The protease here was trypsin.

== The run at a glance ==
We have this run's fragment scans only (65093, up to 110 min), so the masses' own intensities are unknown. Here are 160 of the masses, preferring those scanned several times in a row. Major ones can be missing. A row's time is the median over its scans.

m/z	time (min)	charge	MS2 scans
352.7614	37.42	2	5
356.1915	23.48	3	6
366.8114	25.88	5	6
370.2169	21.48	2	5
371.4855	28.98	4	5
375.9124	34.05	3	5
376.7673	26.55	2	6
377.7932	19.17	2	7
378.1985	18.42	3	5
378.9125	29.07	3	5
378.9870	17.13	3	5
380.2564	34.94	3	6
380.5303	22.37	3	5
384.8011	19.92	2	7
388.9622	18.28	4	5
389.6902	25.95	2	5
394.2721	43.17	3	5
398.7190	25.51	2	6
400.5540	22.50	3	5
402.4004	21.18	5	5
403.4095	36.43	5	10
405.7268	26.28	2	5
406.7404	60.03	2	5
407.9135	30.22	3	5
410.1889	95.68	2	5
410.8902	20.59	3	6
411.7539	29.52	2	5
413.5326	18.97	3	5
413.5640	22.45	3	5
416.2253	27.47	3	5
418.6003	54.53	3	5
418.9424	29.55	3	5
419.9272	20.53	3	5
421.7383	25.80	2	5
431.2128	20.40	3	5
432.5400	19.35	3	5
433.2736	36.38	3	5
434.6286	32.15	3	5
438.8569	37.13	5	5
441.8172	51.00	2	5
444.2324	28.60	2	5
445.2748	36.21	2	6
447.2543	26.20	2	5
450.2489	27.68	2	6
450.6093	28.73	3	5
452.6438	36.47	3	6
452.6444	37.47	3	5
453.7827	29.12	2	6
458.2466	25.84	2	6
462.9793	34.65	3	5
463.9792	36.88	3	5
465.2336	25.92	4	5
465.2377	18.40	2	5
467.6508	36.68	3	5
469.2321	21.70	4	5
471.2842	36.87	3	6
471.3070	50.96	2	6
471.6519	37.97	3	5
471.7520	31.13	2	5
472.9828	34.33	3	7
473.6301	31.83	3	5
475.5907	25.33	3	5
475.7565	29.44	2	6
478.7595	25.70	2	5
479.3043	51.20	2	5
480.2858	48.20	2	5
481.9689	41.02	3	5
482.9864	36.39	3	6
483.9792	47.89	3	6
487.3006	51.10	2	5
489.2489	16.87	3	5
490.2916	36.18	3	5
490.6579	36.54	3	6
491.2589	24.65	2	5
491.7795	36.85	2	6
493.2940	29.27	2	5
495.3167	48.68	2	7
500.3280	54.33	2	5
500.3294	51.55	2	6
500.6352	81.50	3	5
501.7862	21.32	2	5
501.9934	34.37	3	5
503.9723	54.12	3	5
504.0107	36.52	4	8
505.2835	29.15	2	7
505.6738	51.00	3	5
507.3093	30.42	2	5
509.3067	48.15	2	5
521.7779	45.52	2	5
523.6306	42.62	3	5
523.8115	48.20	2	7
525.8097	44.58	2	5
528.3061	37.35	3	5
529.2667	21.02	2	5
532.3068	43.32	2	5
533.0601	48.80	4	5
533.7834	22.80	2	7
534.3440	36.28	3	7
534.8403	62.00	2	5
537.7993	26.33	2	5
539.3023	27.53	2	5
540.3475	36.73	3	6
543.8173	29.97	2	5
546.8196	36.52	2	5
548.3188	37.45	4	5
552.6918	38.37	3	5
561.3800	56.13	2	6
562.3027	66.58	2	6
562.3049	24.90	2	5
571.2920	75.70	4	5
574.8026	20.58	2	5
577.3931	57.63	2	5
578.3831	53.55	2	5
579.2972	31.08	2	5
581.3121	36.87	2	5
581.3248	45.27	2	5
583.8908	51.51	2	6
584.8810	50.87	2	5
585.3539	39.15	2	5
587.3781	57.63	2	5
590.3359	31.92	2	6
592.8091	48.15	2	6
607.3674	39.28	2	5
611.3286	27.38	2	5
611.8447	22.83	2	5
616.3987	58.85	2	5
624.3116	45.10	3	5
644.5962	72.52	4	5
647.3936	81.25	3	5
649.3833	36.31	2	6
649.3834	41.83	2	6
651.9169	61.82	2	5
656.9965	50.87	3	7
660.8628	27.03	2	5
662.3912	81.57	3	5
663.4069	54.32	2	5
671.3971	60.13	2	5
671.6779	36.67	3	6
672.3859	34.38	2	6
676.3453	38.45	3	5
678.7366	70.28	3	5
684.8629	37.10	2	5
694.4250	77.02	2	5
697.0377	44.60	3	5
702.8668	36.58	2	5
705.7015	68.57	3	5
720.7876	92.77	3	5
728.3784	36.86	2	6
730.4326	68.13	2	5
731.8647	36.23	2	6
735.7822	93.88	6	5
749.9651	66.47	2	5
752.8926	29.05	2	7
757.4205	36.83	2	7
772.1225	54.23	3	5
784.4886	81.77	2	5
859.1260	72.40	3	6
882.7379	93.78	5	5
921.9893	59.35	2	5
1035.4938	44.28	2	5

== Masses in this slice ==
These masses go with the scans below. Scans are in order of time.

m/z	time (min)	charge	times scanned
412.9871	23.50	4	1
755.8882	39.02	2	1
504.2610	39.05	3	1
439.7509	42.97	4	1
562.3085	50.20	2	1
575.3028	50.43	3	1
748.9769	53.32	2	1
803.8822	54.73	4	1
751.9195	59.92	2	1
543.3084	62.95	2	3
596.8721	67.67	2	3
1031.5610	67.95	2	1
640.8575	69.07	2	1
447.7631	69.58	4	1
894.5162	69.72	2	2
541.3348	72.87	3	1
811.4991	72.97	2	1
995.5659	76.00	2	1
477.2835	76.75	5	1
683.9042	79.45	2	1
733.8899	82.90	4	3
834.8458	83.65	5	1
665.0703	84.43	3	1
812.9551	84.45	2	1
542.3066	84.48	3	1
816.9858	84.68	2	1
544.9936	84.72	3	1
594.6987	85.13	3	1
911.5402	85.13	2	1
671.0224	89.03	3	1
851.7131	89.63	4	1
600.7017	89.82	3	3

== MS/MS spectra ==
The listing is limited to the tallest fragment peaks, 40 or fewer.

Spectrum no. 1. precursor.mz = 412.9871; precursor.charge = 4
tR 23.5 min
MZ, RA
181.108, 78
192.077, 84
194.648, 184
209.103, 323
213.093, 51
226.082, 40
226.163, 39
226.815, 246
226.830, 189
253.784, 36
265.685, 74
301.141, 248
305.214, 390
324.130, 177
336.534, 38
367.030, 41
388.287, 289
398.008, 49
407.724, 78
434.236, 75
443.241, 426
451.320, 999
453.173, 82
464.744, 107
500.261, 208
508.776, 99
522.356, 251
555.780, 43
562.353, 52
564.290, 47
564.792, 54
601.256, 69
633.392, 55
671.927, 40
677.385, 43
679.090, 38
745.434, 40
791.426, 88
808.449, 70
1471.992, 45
Proposed sequence: AHDEK(tmtpro)NQAK(tmtpro) (near certain)
Peaks accounted for:
ion	m/z
a2+	181.11
b2+	209.10
y1++	226.16
tag ion	305.21
b3+	324.13
b5-H2O++	434.24
b5++	443.24
y1+	451.32
b4+	453.17
b6++	500.26
y2+	522.36
b7-NH3++	555.78
EK(tmtpro) internal	562.35
b7++	564.29
b7++ iso1	564.79
y3-NH3+	633.39
DEK(tmtpro)N internal	791.43

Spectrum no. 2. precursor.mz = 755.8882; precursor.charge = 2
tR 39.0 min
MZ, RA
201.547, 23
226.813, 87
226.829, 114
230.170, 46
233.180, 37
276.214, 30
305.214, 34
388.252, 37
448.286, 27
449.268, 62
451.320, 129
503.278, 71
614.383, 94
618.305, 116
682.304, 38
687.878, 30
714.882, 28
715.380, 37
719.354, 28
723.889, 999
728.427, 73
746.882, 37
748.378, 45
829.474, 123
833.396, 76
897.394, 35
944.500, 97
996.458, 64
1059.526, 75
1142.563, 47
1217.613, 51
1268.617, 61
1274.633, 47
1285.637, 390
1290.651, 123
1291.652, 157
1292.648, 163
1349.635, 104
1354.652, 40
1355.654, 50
Proposed sequence: (tmtpro)-M(ox)DDTNYK(tmtpro) (near certain)
Peaks accounted for:
ion	m/z
tag ion	305.21
y1+	451.32
b2-CH4SO+	503.28
y2+	614.38
b3-CH4SO+	618.31
b3+	682.30
b4-CH4SO+	719.35
precursor-CH4SO++	723.89
y3+	728.43
precursor-H2O++	746.88
y4+	829.47
b5-CH4SO+	833.40
b5+	897.39
y5+	944.50
b6-CH4SO+	996.46
y6+	1059.53

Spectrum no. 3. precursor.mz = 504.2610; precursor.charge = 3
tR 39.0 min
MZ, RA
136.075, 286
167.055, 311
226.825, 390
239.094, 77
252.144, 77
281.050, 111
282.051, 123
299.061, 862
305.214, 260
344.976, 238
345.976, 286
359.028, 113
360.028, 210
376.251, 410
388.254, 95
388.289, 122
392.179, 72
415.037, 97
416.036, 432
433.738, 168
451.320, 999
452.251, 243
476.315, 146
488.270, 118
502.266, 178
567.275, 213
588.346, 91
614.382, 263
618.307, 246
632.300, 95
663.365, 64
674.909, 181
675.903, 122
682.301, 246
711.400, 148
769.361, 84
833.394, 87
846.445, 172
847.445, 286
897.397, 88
The same neutral mass as scan 2, in a different charge state and at about the same time. The peaks in common include that scan's b3+, b5+, y1+ and y2+.
Proposed sequence: (tmtpro)-M(ox)DDTNYK(tmtpro) (near certain)
Peaks accounted for:
ion	m/z
Y immonium	136.08
tag ion	305.21
y1+	451.32
b1+	452.25
b2+	567.28
y2+	614.38
b3-CH4SO+	618.31
b3+	682.30
y3-NH3+	711.40
b5-CH4SO+	833.39
b5+	897.40

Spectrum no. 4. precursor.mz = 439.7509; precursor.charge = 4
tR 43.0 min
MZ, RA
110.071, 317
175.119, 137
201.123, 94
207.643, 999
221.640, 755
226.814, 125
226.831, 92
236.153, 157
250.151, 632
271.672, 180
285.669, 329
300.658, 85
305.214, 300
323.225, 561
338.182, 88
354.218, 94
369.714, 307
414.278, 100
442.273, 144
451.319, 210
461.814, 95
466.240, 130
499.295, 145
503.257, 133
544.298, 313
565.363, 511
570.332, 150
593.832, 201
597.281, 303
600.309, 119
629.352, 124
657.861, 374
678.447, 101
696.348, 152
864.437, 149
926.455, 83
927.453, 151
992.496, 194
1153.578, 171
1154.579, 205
Proposed sequence: (tmtpro)-HQREAMTFK(tmtpro) (long shot)
Peaks accounted for:
ion	m/z
H immonium	110.07
b1++	221.64
b2++	285.67
tag ion	305.21
a1+	414.28
b1+	442.27
y1+	451.32
b2+	570.33
y7++	593.83
y8++	657.86

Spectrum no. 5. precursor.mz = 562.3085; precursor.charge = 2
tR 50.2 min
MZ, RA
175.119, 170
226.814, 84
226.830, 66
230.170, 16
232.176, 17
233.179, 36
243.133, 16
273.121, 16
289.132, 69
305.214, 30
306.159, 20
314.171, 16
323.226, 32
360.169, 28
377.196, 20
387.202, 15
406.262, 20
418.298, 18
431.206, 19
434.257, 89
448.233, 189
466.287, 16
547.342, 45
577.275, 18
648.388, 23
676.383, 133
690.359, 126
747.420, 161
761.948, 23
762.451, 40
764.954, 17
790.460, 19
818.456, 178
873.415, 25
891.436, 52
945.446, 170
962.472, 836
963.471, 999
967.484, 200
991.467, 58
Proposed sequence: (tmtpro)-ELEAAMR (near certain)
Peaks accounted for:
ion	m/z
y1+	175.12
y2-NH3+	289.13
tag ion	305.21
y2+	306.16
LEA internal	314.17
y3-NH3+	360.17
y3+	377.20
a1+	406.26
y4-NH3+	431.21
b1+	434.26
y4+	448.23
b2+	547.34
y5+	577.28
a3+	648.39
b3+	676.38
y6+	690.36
b4+	747.42
a5+	790.46
b5+	818.46

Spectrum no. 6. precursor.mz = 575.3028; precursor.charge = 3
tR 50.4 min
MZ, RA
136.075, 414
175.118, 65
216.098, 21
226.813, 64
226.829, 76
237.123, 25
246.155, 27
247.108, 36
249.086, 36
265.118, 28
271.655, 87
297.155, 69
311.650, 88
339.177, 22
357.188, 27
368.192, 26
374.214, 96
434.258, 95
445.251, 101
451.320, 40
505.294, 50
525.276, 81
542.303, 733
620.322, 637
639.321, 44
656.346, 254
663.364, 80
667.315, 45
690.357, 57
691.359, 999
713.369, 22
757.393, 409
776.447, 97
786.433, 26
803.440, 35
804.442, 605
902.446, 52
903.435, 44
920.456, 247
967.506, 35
Proposed sequence: (tmtpro)-EADALYTNPAQAR (near certain)
Peaks accounted for:
ion	m/z
Y immonium	136.08
y1+	175.12
TN internal	216.10
YT-CO internal	237.12
y2+	246.16
YT-H2O internal	247.11
YT internal	265.12
y5++	271.66
PAQ internal	297.16
y3-NH3+	357.19
PAQA internal	368.19
y3+	374.21
b1+	434.26
y4+	445.25
b2+	505.29
y5-NH3+	525.28
y5+	542.30
b3+	620.32
y6-NH3+	639.32
y6+	656.35
a4+	663.36
b4+	691.36
y7+	757.39
a5+	776.45
b5-H2O+	786.43
b5+	804.44
y8-H2O+	902.45
y8-NH3+	903.44
y8+	920.46
b6+	967.51

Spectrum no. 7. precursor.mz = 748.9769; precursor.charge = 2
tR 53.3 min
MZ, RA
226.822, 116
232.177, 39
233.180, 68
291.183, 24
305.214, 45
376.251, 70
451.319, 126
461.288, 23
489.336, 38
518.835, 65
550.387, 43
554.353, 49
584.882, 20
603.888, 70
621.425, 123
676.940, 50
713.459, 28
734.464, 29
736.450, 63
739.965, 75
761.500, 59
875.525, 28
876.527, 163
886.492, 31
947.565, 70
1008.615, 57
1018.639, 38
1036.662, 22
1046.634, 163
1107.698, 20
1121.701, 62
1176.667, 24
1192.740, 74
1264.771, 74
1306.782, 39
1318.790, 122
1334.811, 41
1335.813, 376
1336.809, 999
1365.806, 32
Proposed sequence: none found

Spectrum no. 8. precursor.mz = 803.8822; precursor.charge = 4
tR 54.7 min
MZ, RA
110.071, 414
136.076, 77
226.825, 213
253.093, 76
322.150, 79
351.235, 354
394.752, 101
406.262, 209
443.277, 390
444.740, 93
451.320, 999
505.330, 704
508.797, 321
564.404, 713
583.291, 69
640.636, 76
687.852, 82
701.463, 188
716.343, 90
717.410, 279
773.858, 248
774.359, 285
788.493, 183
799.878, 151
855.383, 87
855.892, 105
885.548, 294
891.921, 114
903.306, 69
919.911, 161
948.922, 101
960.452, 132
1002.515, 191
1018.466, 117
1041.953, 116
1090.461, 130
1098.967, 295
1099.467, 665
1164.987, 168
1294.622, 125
Proposed sequence: (tmtpro)-TVPDNGNYEHDYEGADDMPSHIK(tmtpro) (near certain)
Peaks accounted for:
ion	m/z
H immonium	110.07
Y immonium	136.08
HD internal	253.09
PSH internal	322.15
y3++	351.24
y4++	394.75
b1+	406.26
y5++	443.28
y1+	451.32
b2+	505.33
y6++	508.80
y2+	564.40
y10++	687.85
y3+	701.46
b10++	716.34
b4+	717.41
b11++	773.86
b11++ iso1	774.36
y4+	788.49
b12++	855.38
b12++ iso1	855.89
y5+	885.55
b13++	919.91
b7+	1002.52
b17-NH3++	1090.46
b17++	1098.97
b17++ iso1	1099.47
b9+	1294.62

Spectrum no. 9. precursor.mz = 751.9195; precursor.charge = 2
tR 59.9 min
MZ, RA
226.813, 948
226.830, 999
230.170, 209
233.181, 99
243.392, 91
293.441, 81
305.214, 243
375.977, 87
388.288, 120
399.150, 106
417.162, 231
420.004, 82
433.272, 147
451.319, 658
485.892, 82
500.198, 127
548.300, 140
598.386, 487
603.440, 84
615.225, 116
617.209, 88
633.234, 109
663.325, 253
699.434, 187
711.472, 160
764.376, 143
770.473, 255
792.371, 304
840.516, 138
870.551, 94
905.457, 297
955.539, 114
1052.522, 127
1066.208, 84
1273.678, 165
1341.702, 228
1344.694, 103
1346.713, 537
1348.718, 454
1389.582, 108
Proposed sequence: (tmtpro)-QDDEIFK(tmtpro) (near certain)
Peaks accounted for:
ion	m/z
tag ion	305.21
b1+	433.27
y1+	451.32
b2+	548.30
y2+	598.39
b3+	663.33
y3+	711.47
a4+	764.38
b4+	792.37
y4+	840.52
b5+	905.46
y5+	955.54
b6+	1052.52

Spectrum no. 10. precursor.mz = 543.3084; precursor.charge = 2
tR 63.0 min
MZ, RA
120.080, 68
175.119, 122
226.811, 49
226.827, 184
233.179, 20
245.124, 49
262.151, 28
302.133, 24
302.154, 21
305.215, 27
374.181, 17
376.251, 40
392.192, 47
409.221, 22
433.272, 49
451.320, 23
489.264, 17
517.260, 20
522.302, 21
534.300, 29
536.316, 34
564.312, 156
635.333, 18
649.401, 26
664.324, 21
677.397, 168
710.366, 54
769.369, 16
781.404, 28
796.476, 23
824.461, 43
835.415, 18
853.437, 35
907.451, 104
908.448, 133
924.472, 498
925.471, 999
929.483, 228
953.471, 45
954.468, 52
Proposed sequence: (tmtpro)-AGMLFSR (near certain)
Peaks accounted for:
ion	m/z
F immonium	120.08
y1+	175.12
y2-NH3+	245.12
y2+	262.15
GML internal	302.15
tag ion	305.22
b1+	376.25
y3-NH3+	392.19
y3+	409.22
b2+	433.27
y4+	522.30
precursor-H2O++	534.30
a3+	536.32
b3+	564.31
y5-H2O+	635.33
a4+	649.40
b4+	677.40
y6+	710.37
a5+	796.48
b5+	824.46

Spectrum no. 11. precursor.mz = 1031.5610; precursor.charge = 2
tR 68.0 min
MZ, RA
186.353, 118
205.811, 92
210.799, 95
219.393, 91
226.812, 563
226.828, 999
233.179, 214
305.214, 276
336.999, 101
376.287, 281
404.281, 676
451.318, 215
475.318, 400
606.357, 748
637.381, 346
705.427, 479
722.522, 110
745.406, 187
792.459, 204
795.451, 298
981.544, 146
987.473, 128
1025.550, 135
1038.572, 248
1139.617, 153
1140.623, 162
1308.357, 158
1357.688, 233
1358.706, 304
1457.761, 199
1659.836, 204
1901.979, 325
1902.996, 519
Proposed sequence: (tmtpro)-VAMVSMTGSVSAGEK(tmtpro) (near certain)
Peaks accounted for:
ion	m/z
tag ion	305.21
a1+	376.29
b1+	404.28
y1+	451.32
b2+	475.32
b3+	606.36
y3+	637.38
b4+	705.43
b5+	792.46
y5+	795.45
y7+	981.54
y8+	1038.57
y9+	1139.62
y9+ iso1	1140.62
y11+	1357.69

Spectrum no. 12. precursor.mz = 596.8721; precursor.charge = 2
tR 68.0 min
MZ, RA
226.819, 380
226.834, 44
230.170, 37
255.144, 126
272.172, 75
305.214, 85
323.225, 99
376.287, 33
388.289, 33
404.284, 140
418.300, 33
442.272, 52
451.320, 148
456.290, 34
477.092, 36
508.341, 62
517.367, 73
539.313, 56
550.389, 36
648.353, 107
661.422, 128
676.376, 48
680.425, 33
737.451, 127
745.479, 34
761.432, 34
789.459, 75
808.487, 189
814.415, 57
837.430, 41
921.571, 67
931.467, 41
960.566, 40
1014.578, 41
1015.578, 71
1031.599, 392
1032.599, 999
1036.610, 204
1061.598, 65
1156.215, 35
Proposed sequence: (tmtpro)-VLYGALPR (near certain)
Peaks accounted for:
ion	m/z
y2-NH3+	255.14
y2+	272.17
tag ion	305.21
a1+	376.29
b1+	404.28
y4+	456.29
b2+	517.37
y6+	676.38
b3+	680.43
b4+	737.45
y7+	789.46
b5+	808.49
b6+	921.57

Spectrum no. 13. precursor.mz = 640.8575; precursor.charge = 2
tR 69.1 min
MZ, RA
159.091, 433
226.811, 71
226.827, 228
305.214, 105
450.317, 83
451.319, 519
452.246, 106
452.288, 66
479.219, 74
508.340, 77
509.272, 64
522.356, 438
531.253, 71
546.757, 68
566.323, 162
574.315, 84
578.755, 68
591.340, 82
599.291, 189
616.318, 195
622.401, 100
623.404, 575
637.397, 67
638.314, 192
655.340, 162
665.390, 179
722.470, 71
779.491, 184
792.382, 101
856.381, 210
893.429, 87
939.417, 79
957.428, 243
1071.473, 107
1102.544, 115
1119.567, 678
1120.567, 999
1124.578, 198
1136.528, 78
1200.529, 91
Proposed sequence: (tmtpro)-FNVPGTWR (very likely)
Peaks accounted for:
ion	m/z
W immonium	159.09
tag ion	305.21
b1+	452.29
b2+	566.32
y5-NH3+	599.29
y5+	616.32
a3+	637.40
b3+	665.39

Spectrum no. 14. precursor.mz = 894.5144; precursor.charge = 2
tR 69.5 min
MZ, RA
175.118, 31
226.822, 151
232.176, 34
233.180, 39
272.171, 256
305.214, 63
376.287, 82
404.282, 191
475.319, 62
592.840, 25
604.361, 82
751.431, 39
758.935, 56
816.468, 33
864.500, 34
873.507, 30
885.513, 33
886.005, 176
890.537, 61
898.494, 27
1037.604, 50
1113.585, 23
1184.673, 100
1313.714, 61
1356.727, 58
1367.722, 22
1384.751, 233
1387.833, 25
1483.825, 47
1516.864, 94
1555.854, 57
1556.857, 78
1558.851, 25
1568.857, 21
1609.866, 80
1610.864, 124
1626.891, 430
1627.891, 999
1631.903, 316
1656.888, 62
Proposed sequence: (tmtpro)-VAEFFGK(tmtpro)EPR (near certain)
Peaks accounted for:
ion	m/z
y1+	175.12
y2+	272.17
tag ion	305.21
a1+	376.29
b1+	404.28
b2+	475.32
y7++	592.84
b3+	604.36
b4+	751.43
b8++	758.94
y5-NH3+	873.51
precursor-H2O++	885.51
precursor-NH3++	886.01
y5+	890.54
b5+	898.49
y6+	1037.60
y7+	1184.67
y8+	1313.71
y9-NH3+	1367.72
y9+	1384.75
b8+	1516.86

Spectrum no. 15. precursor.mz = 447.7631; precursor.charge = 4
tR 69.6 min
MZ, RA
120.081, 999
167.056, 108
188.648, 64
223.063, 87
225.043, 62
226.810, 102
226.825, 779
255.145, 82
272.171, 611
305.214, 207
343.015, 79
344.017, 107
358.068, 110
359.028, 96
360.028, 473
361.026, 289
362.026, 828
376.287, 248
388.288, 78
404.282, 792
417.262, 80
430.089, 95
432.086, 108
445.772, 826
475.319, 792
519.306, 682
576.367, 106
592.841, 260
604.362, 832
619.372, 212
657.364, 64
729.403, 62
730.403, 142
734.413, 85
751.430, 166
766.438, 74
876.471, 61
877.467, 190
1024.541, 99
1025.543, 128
Same neutral mass as scan 14, in a different charge state and at about the same time. The peaks in common include scan 14's b1+, b2+, b3+, b4+, y2+ and y7++.
Proposed sequence: (tmtpro)-VAEFFGK(tmtpro)EPR (near certain)
Peaks accounted for:
ion	m/z
F immonium	120.08
y2-NH3+	255.15
y2+	272.17
tag ion	305.21
a1+	376.29
b1+	404.28
y4++	417.26
y5++	445.77
b2+	475.32
y6++	519.31
a3+	576.37
y7++	592.84
b3+	604.36
GK(tmtpro)E internal	619.37
y8++	657.36
b4+	751.43
FGK(tmtpro)E internal	766.44

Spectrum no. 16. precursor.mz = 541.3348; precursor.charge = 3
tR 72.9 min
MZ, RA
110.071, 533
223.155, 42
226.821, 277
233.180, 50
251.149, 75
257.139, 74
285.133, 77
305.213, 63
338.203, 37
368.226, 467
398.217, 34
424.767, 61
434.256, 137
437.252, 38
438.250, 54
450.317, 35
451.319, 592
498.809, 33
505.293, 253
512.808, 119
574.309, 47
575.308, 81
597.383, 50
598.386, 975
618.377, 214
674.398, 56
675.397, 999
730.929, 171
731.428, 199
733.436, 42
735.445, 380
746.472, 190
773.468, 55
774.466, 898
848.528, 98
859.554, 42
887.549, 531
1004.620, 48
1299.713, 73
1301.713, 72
Proposed sequence: (tmtpro)-EALGVLHFK(tmtpro) (near certain)
Peaks accounted for:
ion	m/z
H immonium	110.07
LH-CO internal	223.16
LH internal	251.15
HF-CO internal	257.14
HF internal	285.13
tag ion	305.21
y3++	368.23
LHF internal	398.22
y4++	424.77
b1+	434.26
y1+	451.32
b2+	505.29
b7++	512.81
y2+	598.39
b3+	618.38
b4+	675.40
y3+	735.45
a5+	746.47
b5+	774.47
y4+	848.53
a6+	859.55
b6+	887.55
y6+	1004.62

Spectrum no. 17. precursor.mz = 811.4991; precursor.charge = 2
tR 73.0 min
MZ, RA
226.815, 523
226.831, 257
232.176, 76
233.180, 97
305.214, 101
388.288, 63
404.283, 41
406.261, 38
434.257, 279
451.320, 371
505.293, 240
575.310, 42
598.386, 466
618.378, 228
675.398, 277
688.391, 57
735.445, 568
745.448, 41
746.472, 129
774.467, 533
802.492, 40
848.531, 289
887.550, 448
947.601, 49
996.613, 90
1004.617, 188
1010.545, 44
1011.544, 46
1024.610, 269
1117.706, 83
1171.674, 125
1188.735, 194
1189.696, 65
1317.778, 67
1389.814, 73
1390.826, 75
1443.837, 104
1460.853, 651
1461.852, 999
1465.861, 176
Same neutral mass as scan 16, at another charge and at about the same time. The peaks in common include that scan's b4+, b5+, b6+, y1+, y2+, y3+, y4+ and y6+.
Proposed sequence: (tmtpro)-EALGVLHFK(tmtpro) (near certain)
Peaks accounted for:
ion	m/z
tag ion	305.21
a1+	406.26
b1+	434.26
y1+	451.32
b2+	505.29
y2+	598.39
b3+	618.38
b4+	675.40
y3+	735.45
a5+	746.47
b5+	774.47
precursor-H2O++	802.49
y4+	848.53
b6+	887.55
y5+	947.60
a7+	996.61
y6+	1004.62
b7+	1024.61
y7+	1117.71
b8+	1171.67
y8+	1188.74

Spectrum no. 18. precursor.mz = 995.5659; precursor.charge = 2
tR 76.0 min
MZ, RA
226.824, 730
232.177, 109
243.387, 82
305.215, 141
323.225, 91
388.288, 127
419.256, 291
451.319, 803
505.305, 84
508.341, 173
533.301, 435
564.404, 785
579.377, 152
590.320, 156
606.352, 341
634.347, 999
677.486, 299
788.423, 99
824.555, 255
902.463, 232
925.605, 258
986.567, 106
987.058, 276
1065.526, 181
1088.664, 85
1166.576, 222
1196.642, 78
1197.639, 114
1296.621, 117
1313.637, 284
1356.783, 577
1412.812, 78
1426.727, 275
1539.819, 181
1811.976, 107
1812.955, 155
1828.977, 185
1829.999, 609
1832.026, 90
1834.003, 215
Proposed sequence: (tmtpro)-NNTPGNYTFILK(tmtpro) (near certain)
Peaks accounted for:
ion	m/z
tag ion	305.22
b1+	419.26
y1+	451.32
a2+	505.31
b2+	533.30
y2+	564.40
a3+	606.35
b3+	634.35
y3+	677.49
b5+	788.42
y4+	824.56
b6+	902.46
y5+	925.61
precursor-H2O++	986.57
precursor-NH3++	987.06
b7+	1065.53
y6+	1088.66
b8+	1166.58
b9-NH3+	1296.62
b9+	1313.64
y9+	1356.78
b10+	1426.73
b11+	1539.82

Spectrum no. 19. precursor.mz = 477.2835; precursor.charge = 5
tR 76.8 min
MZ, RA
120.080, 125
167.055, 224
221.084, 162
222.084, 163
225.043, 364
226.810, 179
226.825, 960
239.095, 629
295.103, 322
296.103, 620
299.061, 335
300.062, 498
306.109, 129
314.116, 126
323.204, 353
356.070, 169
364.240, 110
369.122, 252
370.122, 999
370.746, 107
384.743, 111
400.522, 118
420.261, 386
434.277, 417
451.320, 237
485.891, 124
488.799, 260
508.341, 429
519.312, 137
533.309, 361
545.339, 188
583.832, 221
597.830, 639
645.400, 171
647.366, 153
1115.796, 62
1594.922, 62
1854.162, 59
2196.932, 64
Proposed sequence: (tmtpro)-RHGLAPEEVLAFIHGK(tmtpro) (near certain)
Peaks accounted for:
ion	m/z
F immonium	120.08
y3++	323.20
b4++	384.74
b5++	420.26
y1+	451.32
y6++	488.80
y2+	508.34
b7++	533.31
y7++	545.34
b8++	597.83
y3+	645.40
b9++	647.37

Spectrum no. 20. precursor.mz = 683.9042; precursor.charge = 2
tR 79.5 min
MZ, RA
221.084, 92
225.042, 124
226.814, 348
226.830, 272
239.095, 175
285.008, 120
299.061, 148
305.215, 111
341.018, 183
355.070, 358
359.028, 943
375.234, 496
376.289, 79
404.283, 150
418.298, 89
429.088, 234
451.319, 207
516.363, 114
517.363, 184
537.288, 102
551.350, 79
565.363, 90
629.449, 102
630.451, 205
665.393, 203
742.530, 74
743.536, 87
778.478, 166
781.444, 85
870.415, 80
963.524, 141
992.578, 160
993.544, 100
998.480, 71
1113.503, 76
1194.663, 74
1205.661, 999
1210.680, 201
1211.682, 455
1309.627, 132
Proposed sequence: (tmtpro)-VFNIVDTVR (near certain)
Peaks accounted for:
ion	m/z
tag ion	305.22
y3+	375.23
a1+	376.29
b1+	404.28
b2+	551.35
b3+	665.39
b4+	778.48
y8+	963.52
b6+	992.58
Likely interfering peptide: (tmtpro)-LVILPVDQGFEHGPAR [z=3] - b2+ 517.36, y5+ 537.29, b3+ 630.45, b4+ 743.54, y8+ 870.42, y9+ 998.48, y10+ 1113.50, y12+ 1309.63

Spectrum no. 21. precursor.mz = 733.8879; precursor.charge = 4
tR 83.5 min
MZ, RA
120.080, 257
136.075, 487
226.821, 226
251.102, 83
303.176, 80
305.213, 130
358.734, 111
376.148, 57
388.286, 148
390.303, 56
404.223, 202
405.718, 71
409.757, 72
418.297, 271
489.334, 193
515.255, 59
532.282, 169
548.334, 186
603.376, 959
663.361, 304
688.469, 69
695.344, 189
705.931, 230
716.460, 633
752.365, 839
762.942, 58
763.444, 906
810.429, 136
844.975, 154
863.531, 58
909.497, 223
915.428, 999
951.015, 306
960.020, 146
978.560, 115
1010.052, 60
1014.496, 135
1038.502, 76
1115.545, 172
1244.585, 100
Proposed sequence: (tmtpro)-IANLFDK(tmtpro)DYETVYGYQTAGR (near certain)
Peaks accounted for:
ion	m/z
F immonium	120.08
Y immonium	136.08
y3+	303.18
tag ion	305.21
a1+	390.30
y4+	404.22
b1+	418.30
b2+	489.33
y5-NH3+	515.26
y5+	532.28
DK(tmtpro) internal	548.33
b3+	603.38
DK(tmtpro)D internal	663.36
a4+	688.47
y6+	695.34
b7++	705.93
b4+	716.46
y7+	752.37
b8++	763.44
FDK(tmtpro)D internal	810.43
b9++	844.98
b5+	863.53
b10++	909.50
y8+	915.43
b11-H2O++	951.02
b11++	960.02
b6+	978.56
y9+	1014.50
y10+	1115.55
y11+	1244.59

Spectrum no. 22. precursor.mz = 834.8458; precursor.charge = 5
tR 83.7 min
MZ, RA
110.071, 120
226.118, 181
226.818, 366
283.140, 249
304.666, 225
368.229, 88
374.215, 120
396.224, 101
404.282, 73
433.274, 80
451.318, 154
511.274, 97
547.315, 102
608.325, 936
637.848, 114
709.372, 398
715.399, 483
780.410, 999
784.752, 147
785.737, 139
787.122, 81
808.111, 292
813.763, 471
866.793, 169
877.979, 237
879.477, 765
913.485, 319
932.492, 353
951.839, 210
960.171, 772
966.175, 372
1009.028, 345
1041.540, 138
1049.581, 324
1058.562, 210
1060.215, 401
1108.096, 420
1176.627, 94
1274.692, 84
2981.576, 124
Proposed sequence: (tmtpro)-QNFSTDK(tmtpro)PLDFDVVHSWLGTPQGIVATPHAQR (near certain)
Peaks accounted for:
ion	m/z
H immonium	110.07
PQ internal	226.12
PQG internal	283.14
y5++	304.67
y3+	374.22
PQGI internal	396.22
b1+	433.27
y4+	511.27
b2+	547.32
y5+	608.33
y12++	637.85
y6+	709.37
b7++	715.40
y7+	780.41
b15+++	784.75
b16+++	813.76
b10++	877.98
y8+	879.48
b18+++	913.49
b19+++	932.49
b20+++	966.18
b12++	1009.03
y10+	1049.58
b13++	1058.56
b23+++	1060.22
b14++	1108.10
b15++	1176.63
y12+	1274.69

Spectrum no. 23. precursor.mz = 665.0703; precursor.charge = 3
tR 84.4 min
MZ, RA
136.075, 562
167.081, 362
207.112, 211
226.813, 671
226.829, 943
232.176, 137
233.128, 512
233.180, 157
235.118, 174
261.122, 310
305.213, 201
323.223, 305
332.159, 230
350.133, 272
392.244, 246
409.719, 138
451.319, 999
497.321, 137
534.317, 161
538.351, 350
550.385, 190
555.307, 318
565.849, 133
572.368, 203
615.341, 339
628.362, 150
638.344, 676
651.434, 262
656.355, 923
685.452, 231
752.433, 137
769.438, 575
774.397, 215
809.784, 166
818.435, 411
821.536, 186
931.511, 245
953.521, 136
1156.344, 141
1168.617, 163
Proposed sequence: (tmtpro)-QEAQGLLQGLISK(tmtpro) (near certain)
Peaks accounted for:
ion	m/z
tag ion	305.21
y1+	451.32
a2+	534.32
y2+	538.35
b3-H2O+	615.34
y3+	651.43
b5+	818.44
y5+	821.54
b6+	931.51

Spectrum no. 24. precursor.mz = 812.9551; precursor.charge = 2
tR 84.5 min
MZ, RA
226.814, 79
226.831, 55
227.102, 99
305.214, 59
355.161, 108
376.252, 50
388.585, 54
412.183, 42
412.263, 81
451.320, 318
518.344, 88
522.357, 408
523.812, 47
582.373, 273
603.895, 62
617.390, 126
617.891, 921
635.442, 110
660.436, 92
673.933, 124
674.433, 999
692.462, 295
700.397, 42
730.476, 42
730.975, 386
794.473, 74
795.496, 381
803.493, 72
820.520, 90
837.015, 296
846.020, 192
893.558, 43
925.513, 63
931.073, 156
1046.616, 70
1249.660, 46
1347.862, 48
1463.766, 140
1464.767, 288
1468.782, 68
Proposed sequence: (tmtpro)-AASFIMPSIIDR (very likely)
Peaks accounted for:
ion	m/z
tag ion	305.21
b1+	376.25
y6+	700.40
b5+	794.47
b6+	925.51
y11+	1249.66
Likely interfering peptide: (tmtpro)-K(tmtpro)ALNQAIIETLGVENPEQGLAK(tmtpro) [z=4] - y1+ 451.32, y2+ 522.36, y3+ 635.44, y4+ 692.46, y5+ 820.52, y7+ 1046.62, b7+ 1347.86

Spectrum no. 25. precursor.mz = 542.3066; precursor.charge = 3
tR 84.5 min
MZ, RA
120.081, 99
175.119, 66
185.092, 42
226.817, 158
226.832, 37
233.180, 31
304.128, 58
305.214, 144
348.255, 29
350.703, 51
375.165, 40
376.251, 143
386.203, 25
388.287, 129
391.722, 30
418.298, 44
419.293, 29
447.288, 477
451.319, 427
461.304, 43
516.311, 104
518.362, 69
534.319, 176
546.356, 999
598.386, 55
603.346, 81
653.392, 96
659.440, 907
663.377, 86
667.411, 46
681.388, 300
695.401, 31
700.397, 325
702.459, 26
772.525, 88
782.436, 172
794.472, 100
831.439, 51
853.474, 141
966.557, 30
Same neutral mass as scan 24, in a different charge state and at about the same time. Recurring here: scan 24's b1+, b5+ and y6+.
Proposed sequence: (tmtpro)-AASFIMPSIIDR (near certain)
Peaks accounted for:
ion	m/z
F immonium	120.08
y1+	175.12
tag ion	305.21
a1+	348.26
y6++	350.70
b1+	376.25
y3-NH3+	386.20
a2+	419.29
b2+	447.29
y4+	516.31
b3+	534.32
y5+	603.35
a4+	653.39
b4-H2O+	663.38
b4+	681.39
y6+	700.40
b5+	794.47
y7+	831.44

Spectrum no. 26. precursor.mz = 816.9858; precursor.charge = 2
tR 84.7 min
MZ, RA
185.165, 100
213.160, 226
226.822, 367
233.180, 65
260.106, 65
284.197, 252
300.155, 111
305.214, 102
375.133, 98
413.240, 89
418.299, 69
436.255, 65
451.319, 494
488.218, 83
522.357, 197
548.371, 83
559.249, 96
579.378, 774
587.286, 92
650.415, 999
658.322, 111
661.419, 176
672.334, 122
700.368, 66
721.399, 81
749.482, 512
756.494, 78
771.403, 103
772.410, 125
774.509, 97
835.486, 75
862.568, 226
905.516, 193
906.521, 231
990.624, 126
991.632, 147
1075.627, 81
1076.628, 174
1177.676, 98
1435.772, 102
Proposed sequence: VLALDMGALVAGAK(tmtpro) (near certain)
Peaks accounted for:
ion	m/z
a2+	185.17
b2+	213.16
MGA internal	260.11
b3+	284.20
ALD internal	300.16
tag ion	305.21
DMGA internal	375.13
LALD internal	413.24
y1+	451.32
y2+	522.36
y3+	579.38
y4+	650.42
b7+	700.37
y5+	749.48
b8+	771.40
y6+	862.57
y8+	990.62
y8+ iso1	991.63

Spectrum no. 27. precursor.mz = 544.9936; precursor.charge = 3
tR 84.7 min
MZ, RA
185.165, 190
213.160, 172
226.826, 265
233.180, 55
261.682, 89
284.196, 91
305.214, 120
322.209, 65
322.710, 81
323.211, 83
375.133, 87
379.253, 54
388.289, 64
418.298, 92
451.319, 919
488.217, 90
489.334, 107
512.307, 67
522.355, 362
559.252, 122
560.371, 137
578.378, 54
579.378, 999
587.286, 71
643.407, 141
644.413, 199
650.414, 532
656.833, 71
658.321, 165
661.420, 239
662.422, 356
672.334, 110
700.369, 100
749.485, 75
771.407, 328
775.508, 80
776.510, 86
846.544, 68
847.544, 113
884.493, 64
The same neutral mass as scan 26, at another charge and at about the same time. Recurring here: scan 26's b3+, b7+, b8+, y1+, y2+, y3+, y4+ and y5+.
Proposed sequence: VLALDMGALVAGAK(tmtpro) (near certain)
Peaks accounted for:
ion	m/z
a2+	185.17
b2+	213.16
y2++	261.68
b3+	284.20
tag ion	305.21
DMGA internal	375.13
y1+	451.32
b5+	512.31
y2+	522.36
y3+	579.38
y4+	650.41
b7+	700.37
y5+	749.49
b8+	771.41
b9+	884.49

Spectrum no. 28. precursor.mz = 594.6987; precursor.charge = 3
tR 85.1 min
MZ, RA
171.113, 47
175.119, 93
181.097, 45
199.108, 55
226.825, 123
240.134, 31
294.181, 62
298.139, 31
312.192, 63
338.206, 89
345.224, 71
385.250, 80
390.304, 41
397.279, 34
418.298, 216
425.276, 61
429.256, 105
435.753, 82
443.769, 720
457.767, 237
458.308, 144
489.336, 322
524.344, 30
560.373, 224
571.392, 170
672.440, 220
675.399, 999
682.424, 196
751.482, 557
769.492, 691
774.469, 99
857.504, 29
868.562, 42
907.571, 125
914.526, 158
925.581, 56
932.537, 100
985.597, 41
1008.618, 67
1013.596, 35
Proposed sequence: (tmtpro)-LAADVT(-h2o)GVPTLLVAR (very likely)
Peaks accounted for:
ion	m/z
VA internal	171.11
y1+	175.12
PT-H2O internal	181.10
PT internal	199.11
VT(-h2o)G internal	240.13
PTL-H2O internal	294.18
DVT(-h2o) internal	298.14
PTL internal	312.19
y3+	345.22
y7++	385.25
a1+	390.30
LLVA internal	397.28
b1+	418.30
PTLL internal	425.28
y4+	458.31
b2+	489.34
PTLLV internal	524.34
b3+	560.37
y5+	571.39
y6+	672.44
b4+	675.40
y7-H2O+	751.48
y7+	769.49
b5+	774.47
b6+	857.50
y8+	868.56
y9-H2O+	907.57
b7+	914.53
y9+	925.58
a8+	985.60
y10+	1008.62
b8+	1013.60

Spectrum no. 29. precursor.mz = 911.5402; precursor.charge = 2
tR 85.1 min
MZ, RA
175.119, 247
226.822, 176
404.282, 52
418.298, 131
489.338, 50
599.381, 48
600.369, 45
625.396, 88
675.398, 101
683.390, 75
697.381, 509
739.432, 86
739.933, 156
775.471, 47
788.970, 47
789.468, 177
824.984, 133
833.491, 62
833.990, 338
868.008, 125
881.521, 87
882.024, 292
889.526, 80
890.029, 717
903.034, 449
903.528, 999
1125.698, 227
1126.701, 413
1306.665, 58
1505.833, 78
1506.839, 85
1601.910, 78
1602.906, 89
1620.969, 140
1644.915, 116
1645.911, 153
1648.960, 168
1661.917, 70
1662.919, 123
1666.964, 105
Proposed sequence: (tmtpro)-LAADVTGVPTLLVAR, carrying a sodium ion in place of a proton (+21.982 Da) at an undetermined site (toss-up)
Peaks accounted for:
ion	m/z
y1+	175.12
b1+	418.30
b2+	489.34
b4+	697.38
precursor-NH3++	903.03
y11+	1125.70

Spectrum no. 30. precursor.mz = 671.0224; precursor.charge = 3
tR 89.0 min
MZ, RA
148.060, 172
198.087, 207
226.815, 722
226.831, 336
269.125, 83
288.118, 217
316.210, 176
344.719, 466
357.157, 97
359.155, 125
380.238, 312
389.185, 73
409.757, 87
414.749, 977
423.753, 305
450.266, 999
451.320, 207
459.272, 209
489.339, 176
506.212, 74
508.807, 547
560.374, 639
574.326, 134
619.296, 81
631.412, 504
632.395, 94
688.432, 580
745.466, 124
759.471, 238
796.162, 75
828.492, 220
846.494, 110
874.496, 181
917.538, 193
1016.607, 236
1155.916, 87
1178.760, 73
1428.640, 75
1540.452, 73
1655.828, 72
Proposed sequence: (tmtpro)-AIAAGASAVMVGSMLAGTE (near certain)
Peaks accounted for:
ion	m/z
y1+	148.06
y3-H2O+	288.12
y4-H2O+	359.16
SAVM internal	389.19
b2+	489.34
b3+	560.37
b4+	631.41
b5+	688.43
b6+	759.47
b7-H2O+	828.49
b7+	846.49
b8+	917.54
b9+	1016.61

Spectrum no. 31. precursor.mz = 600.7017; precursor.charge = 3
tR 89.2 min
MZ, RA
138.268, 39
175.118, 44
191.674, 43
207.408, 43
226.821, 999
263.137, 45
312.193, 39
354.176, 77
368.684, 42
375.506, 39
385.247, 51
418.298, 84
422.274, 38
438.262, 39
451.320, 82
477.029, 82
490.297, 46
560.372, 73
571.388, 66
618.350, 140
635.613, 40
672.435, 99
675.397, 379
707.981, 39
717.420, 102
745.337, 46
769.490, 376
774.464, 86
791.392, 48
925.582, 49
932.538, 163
Against scan 28, the neutral mass is about 18.01 Da heavier. The peaks in common include scan 28's b4+, b5+, y1+, y5+, y6+, y7+, y7++ and y9+. Shifted by that mass: that scan's b7+ to 932.54.
Proposed sequence: (tmtpro)-LAADVTGVPTLLVAR (near certain)
Peaks accounted for:
ion	m/z
y1+	175.12
y7++	385.25
b1+	418.30
b3+	560.37
y5+	571.39
y6+	672.44
b4+	675.40
y7+	769.49
b5+	774.46
y9+	925.58
b7+	932.54

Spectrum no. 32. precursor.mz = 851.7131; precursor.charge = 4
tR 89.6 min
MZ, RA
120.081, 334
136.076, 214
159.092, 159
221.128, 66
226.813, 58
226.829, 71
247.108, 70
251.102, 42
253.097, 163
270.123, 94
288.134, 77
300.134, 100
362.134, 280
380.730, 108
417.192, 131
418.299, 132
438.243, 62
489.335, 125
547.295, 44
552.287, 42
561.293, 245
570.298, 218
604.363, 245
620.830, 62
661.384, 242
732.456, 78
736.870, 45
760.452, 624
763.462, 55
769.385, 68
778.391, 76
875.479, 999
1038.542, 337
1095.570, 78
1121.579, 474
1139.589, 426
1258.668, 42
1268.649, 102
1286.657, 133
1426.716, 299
Proposed sequence: (tmtpro)-QYVEEFDGNIASFIFSGK(tmtpro)PGTGK(tmtpro) (toss-up)
Peaks accounted for:
ion	m/z
F immonium	120.08
Y immonium	136.08
y5+	763.46

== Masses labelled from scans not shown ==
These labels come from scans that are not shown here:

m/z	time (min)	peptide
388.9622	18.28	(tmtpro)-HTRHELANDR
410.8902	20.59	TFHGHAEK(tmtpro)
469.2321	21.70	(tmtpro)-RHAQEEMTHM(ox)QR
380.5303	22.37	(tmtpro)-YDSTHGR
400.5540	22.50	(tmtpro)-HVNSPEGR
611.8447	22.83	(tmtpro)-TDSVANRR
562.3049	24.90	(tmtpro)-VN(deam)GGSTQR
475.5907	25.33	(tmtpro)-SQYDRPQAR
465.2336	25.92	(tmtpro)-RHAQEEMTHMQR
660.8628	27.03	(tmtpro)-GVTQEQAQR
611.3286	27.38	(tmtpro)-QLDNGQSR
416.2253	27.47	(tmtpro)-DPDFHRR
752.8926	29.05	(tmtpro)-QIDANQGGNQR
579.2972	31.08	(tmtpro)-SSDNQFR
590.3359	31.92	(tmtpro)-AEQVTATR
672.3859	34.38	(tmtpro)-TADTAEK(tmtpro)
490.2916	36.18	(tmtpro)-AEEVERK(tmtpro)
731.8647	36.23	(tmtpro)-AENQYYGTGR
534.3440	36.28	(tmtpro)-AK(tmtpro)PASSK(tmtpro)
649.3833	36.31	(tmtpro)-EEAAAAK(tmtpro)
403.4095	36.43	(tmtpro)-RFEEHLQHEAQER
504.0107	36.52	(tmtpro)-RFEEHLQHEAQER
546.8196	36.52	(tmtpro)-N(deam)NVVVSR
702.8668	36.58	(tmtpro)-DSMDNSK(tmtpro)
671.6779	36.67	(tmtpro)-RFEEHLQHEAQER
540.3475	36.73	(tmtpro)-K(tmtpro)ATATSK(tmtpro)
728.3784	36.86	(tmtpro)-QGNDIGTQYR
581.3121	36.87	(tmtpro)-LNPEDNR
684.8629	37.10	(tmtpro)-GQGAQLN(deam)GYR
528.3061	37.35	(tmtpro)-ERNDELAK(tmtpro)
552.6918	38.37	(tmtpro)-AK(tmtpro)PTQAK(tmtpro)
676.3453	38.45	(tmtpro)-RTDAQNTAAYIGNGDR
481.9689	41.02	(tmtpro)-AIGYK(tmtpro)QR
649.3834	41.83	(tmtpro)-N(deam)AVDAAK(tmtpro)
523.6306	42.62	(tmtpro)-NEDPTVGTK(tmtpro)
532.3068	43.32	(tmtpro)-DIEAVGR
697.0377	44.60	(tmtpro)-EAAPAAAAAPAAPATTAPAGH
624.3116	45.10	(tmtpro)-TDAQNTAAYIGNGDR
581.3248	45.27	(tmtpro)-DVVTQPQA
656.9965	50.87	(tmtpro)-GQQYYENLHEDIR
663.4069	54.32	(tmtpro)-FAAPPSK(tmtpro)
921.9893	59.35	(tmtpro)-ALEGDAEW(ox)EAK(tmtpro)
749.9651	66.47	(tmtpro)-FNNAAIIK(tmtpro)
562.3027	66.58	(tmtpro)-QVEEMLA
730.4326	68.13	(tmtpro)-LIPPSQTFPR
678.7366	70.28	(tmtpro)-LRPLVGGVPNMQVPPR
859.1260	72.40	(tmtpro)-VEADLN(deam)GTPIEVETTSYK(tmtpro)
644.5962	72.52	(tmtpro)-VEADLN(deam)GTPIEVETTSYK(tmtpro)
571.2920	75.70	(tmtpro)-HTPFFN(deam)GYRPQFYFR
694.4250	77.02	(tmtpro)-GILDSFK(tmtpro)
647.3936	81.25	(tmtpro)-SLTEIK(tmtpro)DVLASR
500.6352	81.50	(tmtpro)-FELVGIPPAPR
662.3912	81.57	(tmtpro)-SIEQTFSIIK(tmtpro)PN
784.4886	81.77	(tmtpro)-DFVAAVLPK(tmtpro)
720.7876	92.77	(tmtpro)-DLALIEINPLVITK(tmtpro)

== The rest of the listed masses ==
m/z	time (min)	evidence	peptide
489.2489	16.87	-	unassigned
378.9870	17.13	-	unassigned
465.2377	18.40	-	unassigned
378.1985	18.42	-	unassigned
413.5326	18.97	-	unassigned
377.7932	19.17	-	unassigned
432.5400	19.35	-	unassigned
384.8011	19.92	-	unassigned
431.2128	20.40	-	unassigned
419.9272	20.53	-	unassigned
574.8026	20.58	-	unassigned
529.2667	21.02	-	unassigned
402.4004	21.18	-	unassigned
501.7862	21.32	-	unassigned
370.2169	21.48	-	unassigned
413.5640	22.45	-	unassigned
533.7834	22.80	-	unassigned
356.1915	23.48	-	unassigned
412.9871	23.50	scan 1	AHDEK(tmtpro)NQAK(tmtpro)
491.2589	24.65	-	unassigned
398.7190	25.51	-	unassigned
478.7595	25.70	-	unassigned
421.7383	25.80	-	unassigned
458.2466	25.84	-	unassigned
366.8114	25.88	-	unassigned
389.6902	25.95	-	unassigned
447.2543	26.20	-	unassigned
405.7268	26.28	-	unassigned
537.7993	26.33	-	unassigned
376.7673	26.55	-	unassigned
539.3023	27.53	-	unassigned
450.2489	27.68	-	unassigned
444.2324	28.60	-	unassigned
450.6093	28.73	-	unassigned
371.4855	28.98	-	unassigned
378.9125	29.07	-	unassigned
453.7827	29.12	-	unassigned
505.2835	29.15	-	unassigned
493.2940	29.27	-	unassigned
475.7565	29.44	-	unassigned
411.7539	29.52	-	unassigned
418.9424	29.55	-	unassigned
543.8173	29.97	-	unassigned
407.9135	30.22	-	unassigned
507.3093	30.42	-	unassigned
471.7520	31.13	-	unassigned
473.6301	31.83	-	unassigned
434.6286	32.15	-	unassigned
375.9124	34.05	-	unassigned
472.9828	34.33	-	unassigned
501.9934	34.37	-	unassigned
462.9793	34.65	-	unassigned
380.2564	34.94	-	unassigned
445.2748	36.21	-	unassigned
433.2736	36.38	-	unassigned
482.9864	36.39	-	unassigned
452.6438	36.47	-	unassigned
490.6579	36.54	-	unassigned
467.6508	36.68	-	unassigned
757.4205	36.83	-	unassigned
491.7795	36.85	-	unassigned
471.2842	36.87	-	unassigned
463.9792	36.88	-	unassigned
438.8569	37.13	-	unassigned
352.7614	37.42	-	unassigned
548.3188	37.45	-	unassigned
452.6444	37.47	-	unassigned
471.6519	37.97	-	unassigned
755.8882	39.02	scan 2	(tmtpro)-M(ox)DDTNYK(tmtpro)
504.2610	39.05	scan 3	(tmtpro)-M(ox)DDTNYK(tmtpro)
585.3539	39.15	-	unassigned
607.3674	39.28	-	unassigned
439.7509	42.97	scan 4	(tmtpro)-HQREAMTFK(tmtpro) (only a guess)
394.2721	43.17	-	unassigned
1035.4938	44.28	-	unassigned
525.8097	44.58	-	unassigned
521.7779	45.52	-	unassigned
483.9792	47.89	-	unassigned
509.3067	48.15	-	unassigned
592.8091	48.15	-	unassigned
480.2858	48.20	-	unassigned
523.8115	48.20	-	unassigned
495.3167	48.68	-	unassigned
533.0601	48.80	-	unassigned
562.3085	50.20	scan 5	(tmtpro)-ELEAAMR
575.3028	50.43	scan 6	(tmtpro)-EADALYTNPAQAR
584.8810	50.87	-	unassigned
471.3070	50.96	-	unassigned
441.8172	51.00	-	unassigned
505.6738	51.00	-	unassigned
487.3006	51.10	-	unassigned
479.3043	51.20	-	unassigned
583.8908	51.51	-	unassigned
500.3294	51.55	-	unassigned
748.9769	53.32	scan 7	unassigned
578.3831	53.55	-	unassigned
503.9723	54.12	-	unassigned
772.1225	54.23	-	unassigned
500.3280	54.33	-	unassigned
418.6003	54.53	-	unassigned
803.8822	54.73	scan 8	(tmtpro)-TVPDNGNYEHDYEGADDMPSHIK(tmtpro)
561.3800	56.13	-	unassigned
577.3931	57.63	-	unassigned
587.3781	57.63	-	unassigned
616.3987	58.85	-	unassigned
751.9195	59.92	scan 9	(tmtpro)-QDDEIFK(tmtpro)
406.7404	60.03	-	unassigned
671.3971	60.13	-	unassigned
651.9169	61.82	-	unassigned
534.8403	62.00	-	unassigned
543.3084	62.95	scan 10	(tmtpro)-AGMLFSR
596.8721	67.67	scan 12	(tmtpro)-VLYGALPR
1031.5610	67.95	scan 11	(tmtpro)-VAMVSMTGSVSAGEK(tmtpro)
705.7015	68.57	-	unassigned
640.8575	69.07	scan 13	(tmtpro)-FNVPGTWR
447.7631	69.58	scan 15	(tmtpro)-VAEFFGK(tmtpro)EPR
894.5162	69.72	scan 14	(tmtpro)-VAEFFGK(tmtpro)EPR
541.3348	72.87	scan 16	(tmtpro)-EALGVLHFK(tmtpro)
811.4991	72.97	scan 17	(tmtpro)-EALGVLHFK(tmtpro)
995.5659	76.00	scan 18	(tmtpro)-NNTPGNYTFILK(tmtpro)
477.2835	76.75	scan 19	(tmtpro)-RHGLAPEEVLAFIHGK(tmtpro)
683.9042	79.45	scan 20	(tmtpro)-VFNIVDTVR
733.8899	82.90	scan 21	(tmtpro)-IANLFDK(tmtpro)DYETVYGYQTAGR
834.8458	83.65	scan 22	(tmtpro)-QNFSTDK(tmtpro)PLDFDVVHSWLGTPQGIVATPHAQR
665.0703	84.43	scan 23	(tmtpro)-QEAQGLLQGLISK(tmtpro)
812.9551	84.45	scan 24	(tmtpro)-AASFIMPSIIDR
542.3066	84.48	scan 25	(tmtpro)-AASFIMPSIIDR
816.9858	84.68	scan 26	VLALDMGALVAGAK(tmtpro)
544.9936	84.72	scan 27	VLALDMGALVAGAK(tmtpro)
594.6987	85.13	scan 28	(tmtpro)-LAADVT(-h2o)GVPTLLVAR
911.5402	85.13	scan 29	(tmtpro)-LAADVTGVPTLLVAR, carrying a sodium ion in place of a proton (+21.982 Da) at an undetermined site (only a guess)
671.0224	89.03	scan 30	(tmtpro)-AIAAGASAVMVGSMLAGTE
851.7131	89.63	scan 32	(tmtpro)-QYVEEFDGNIASFIFSGK(tmtpro)PGTGK(tmtpro) (uncertain)
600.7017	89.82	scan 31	(tmtpro)-LAADVTGVPTLLVAR
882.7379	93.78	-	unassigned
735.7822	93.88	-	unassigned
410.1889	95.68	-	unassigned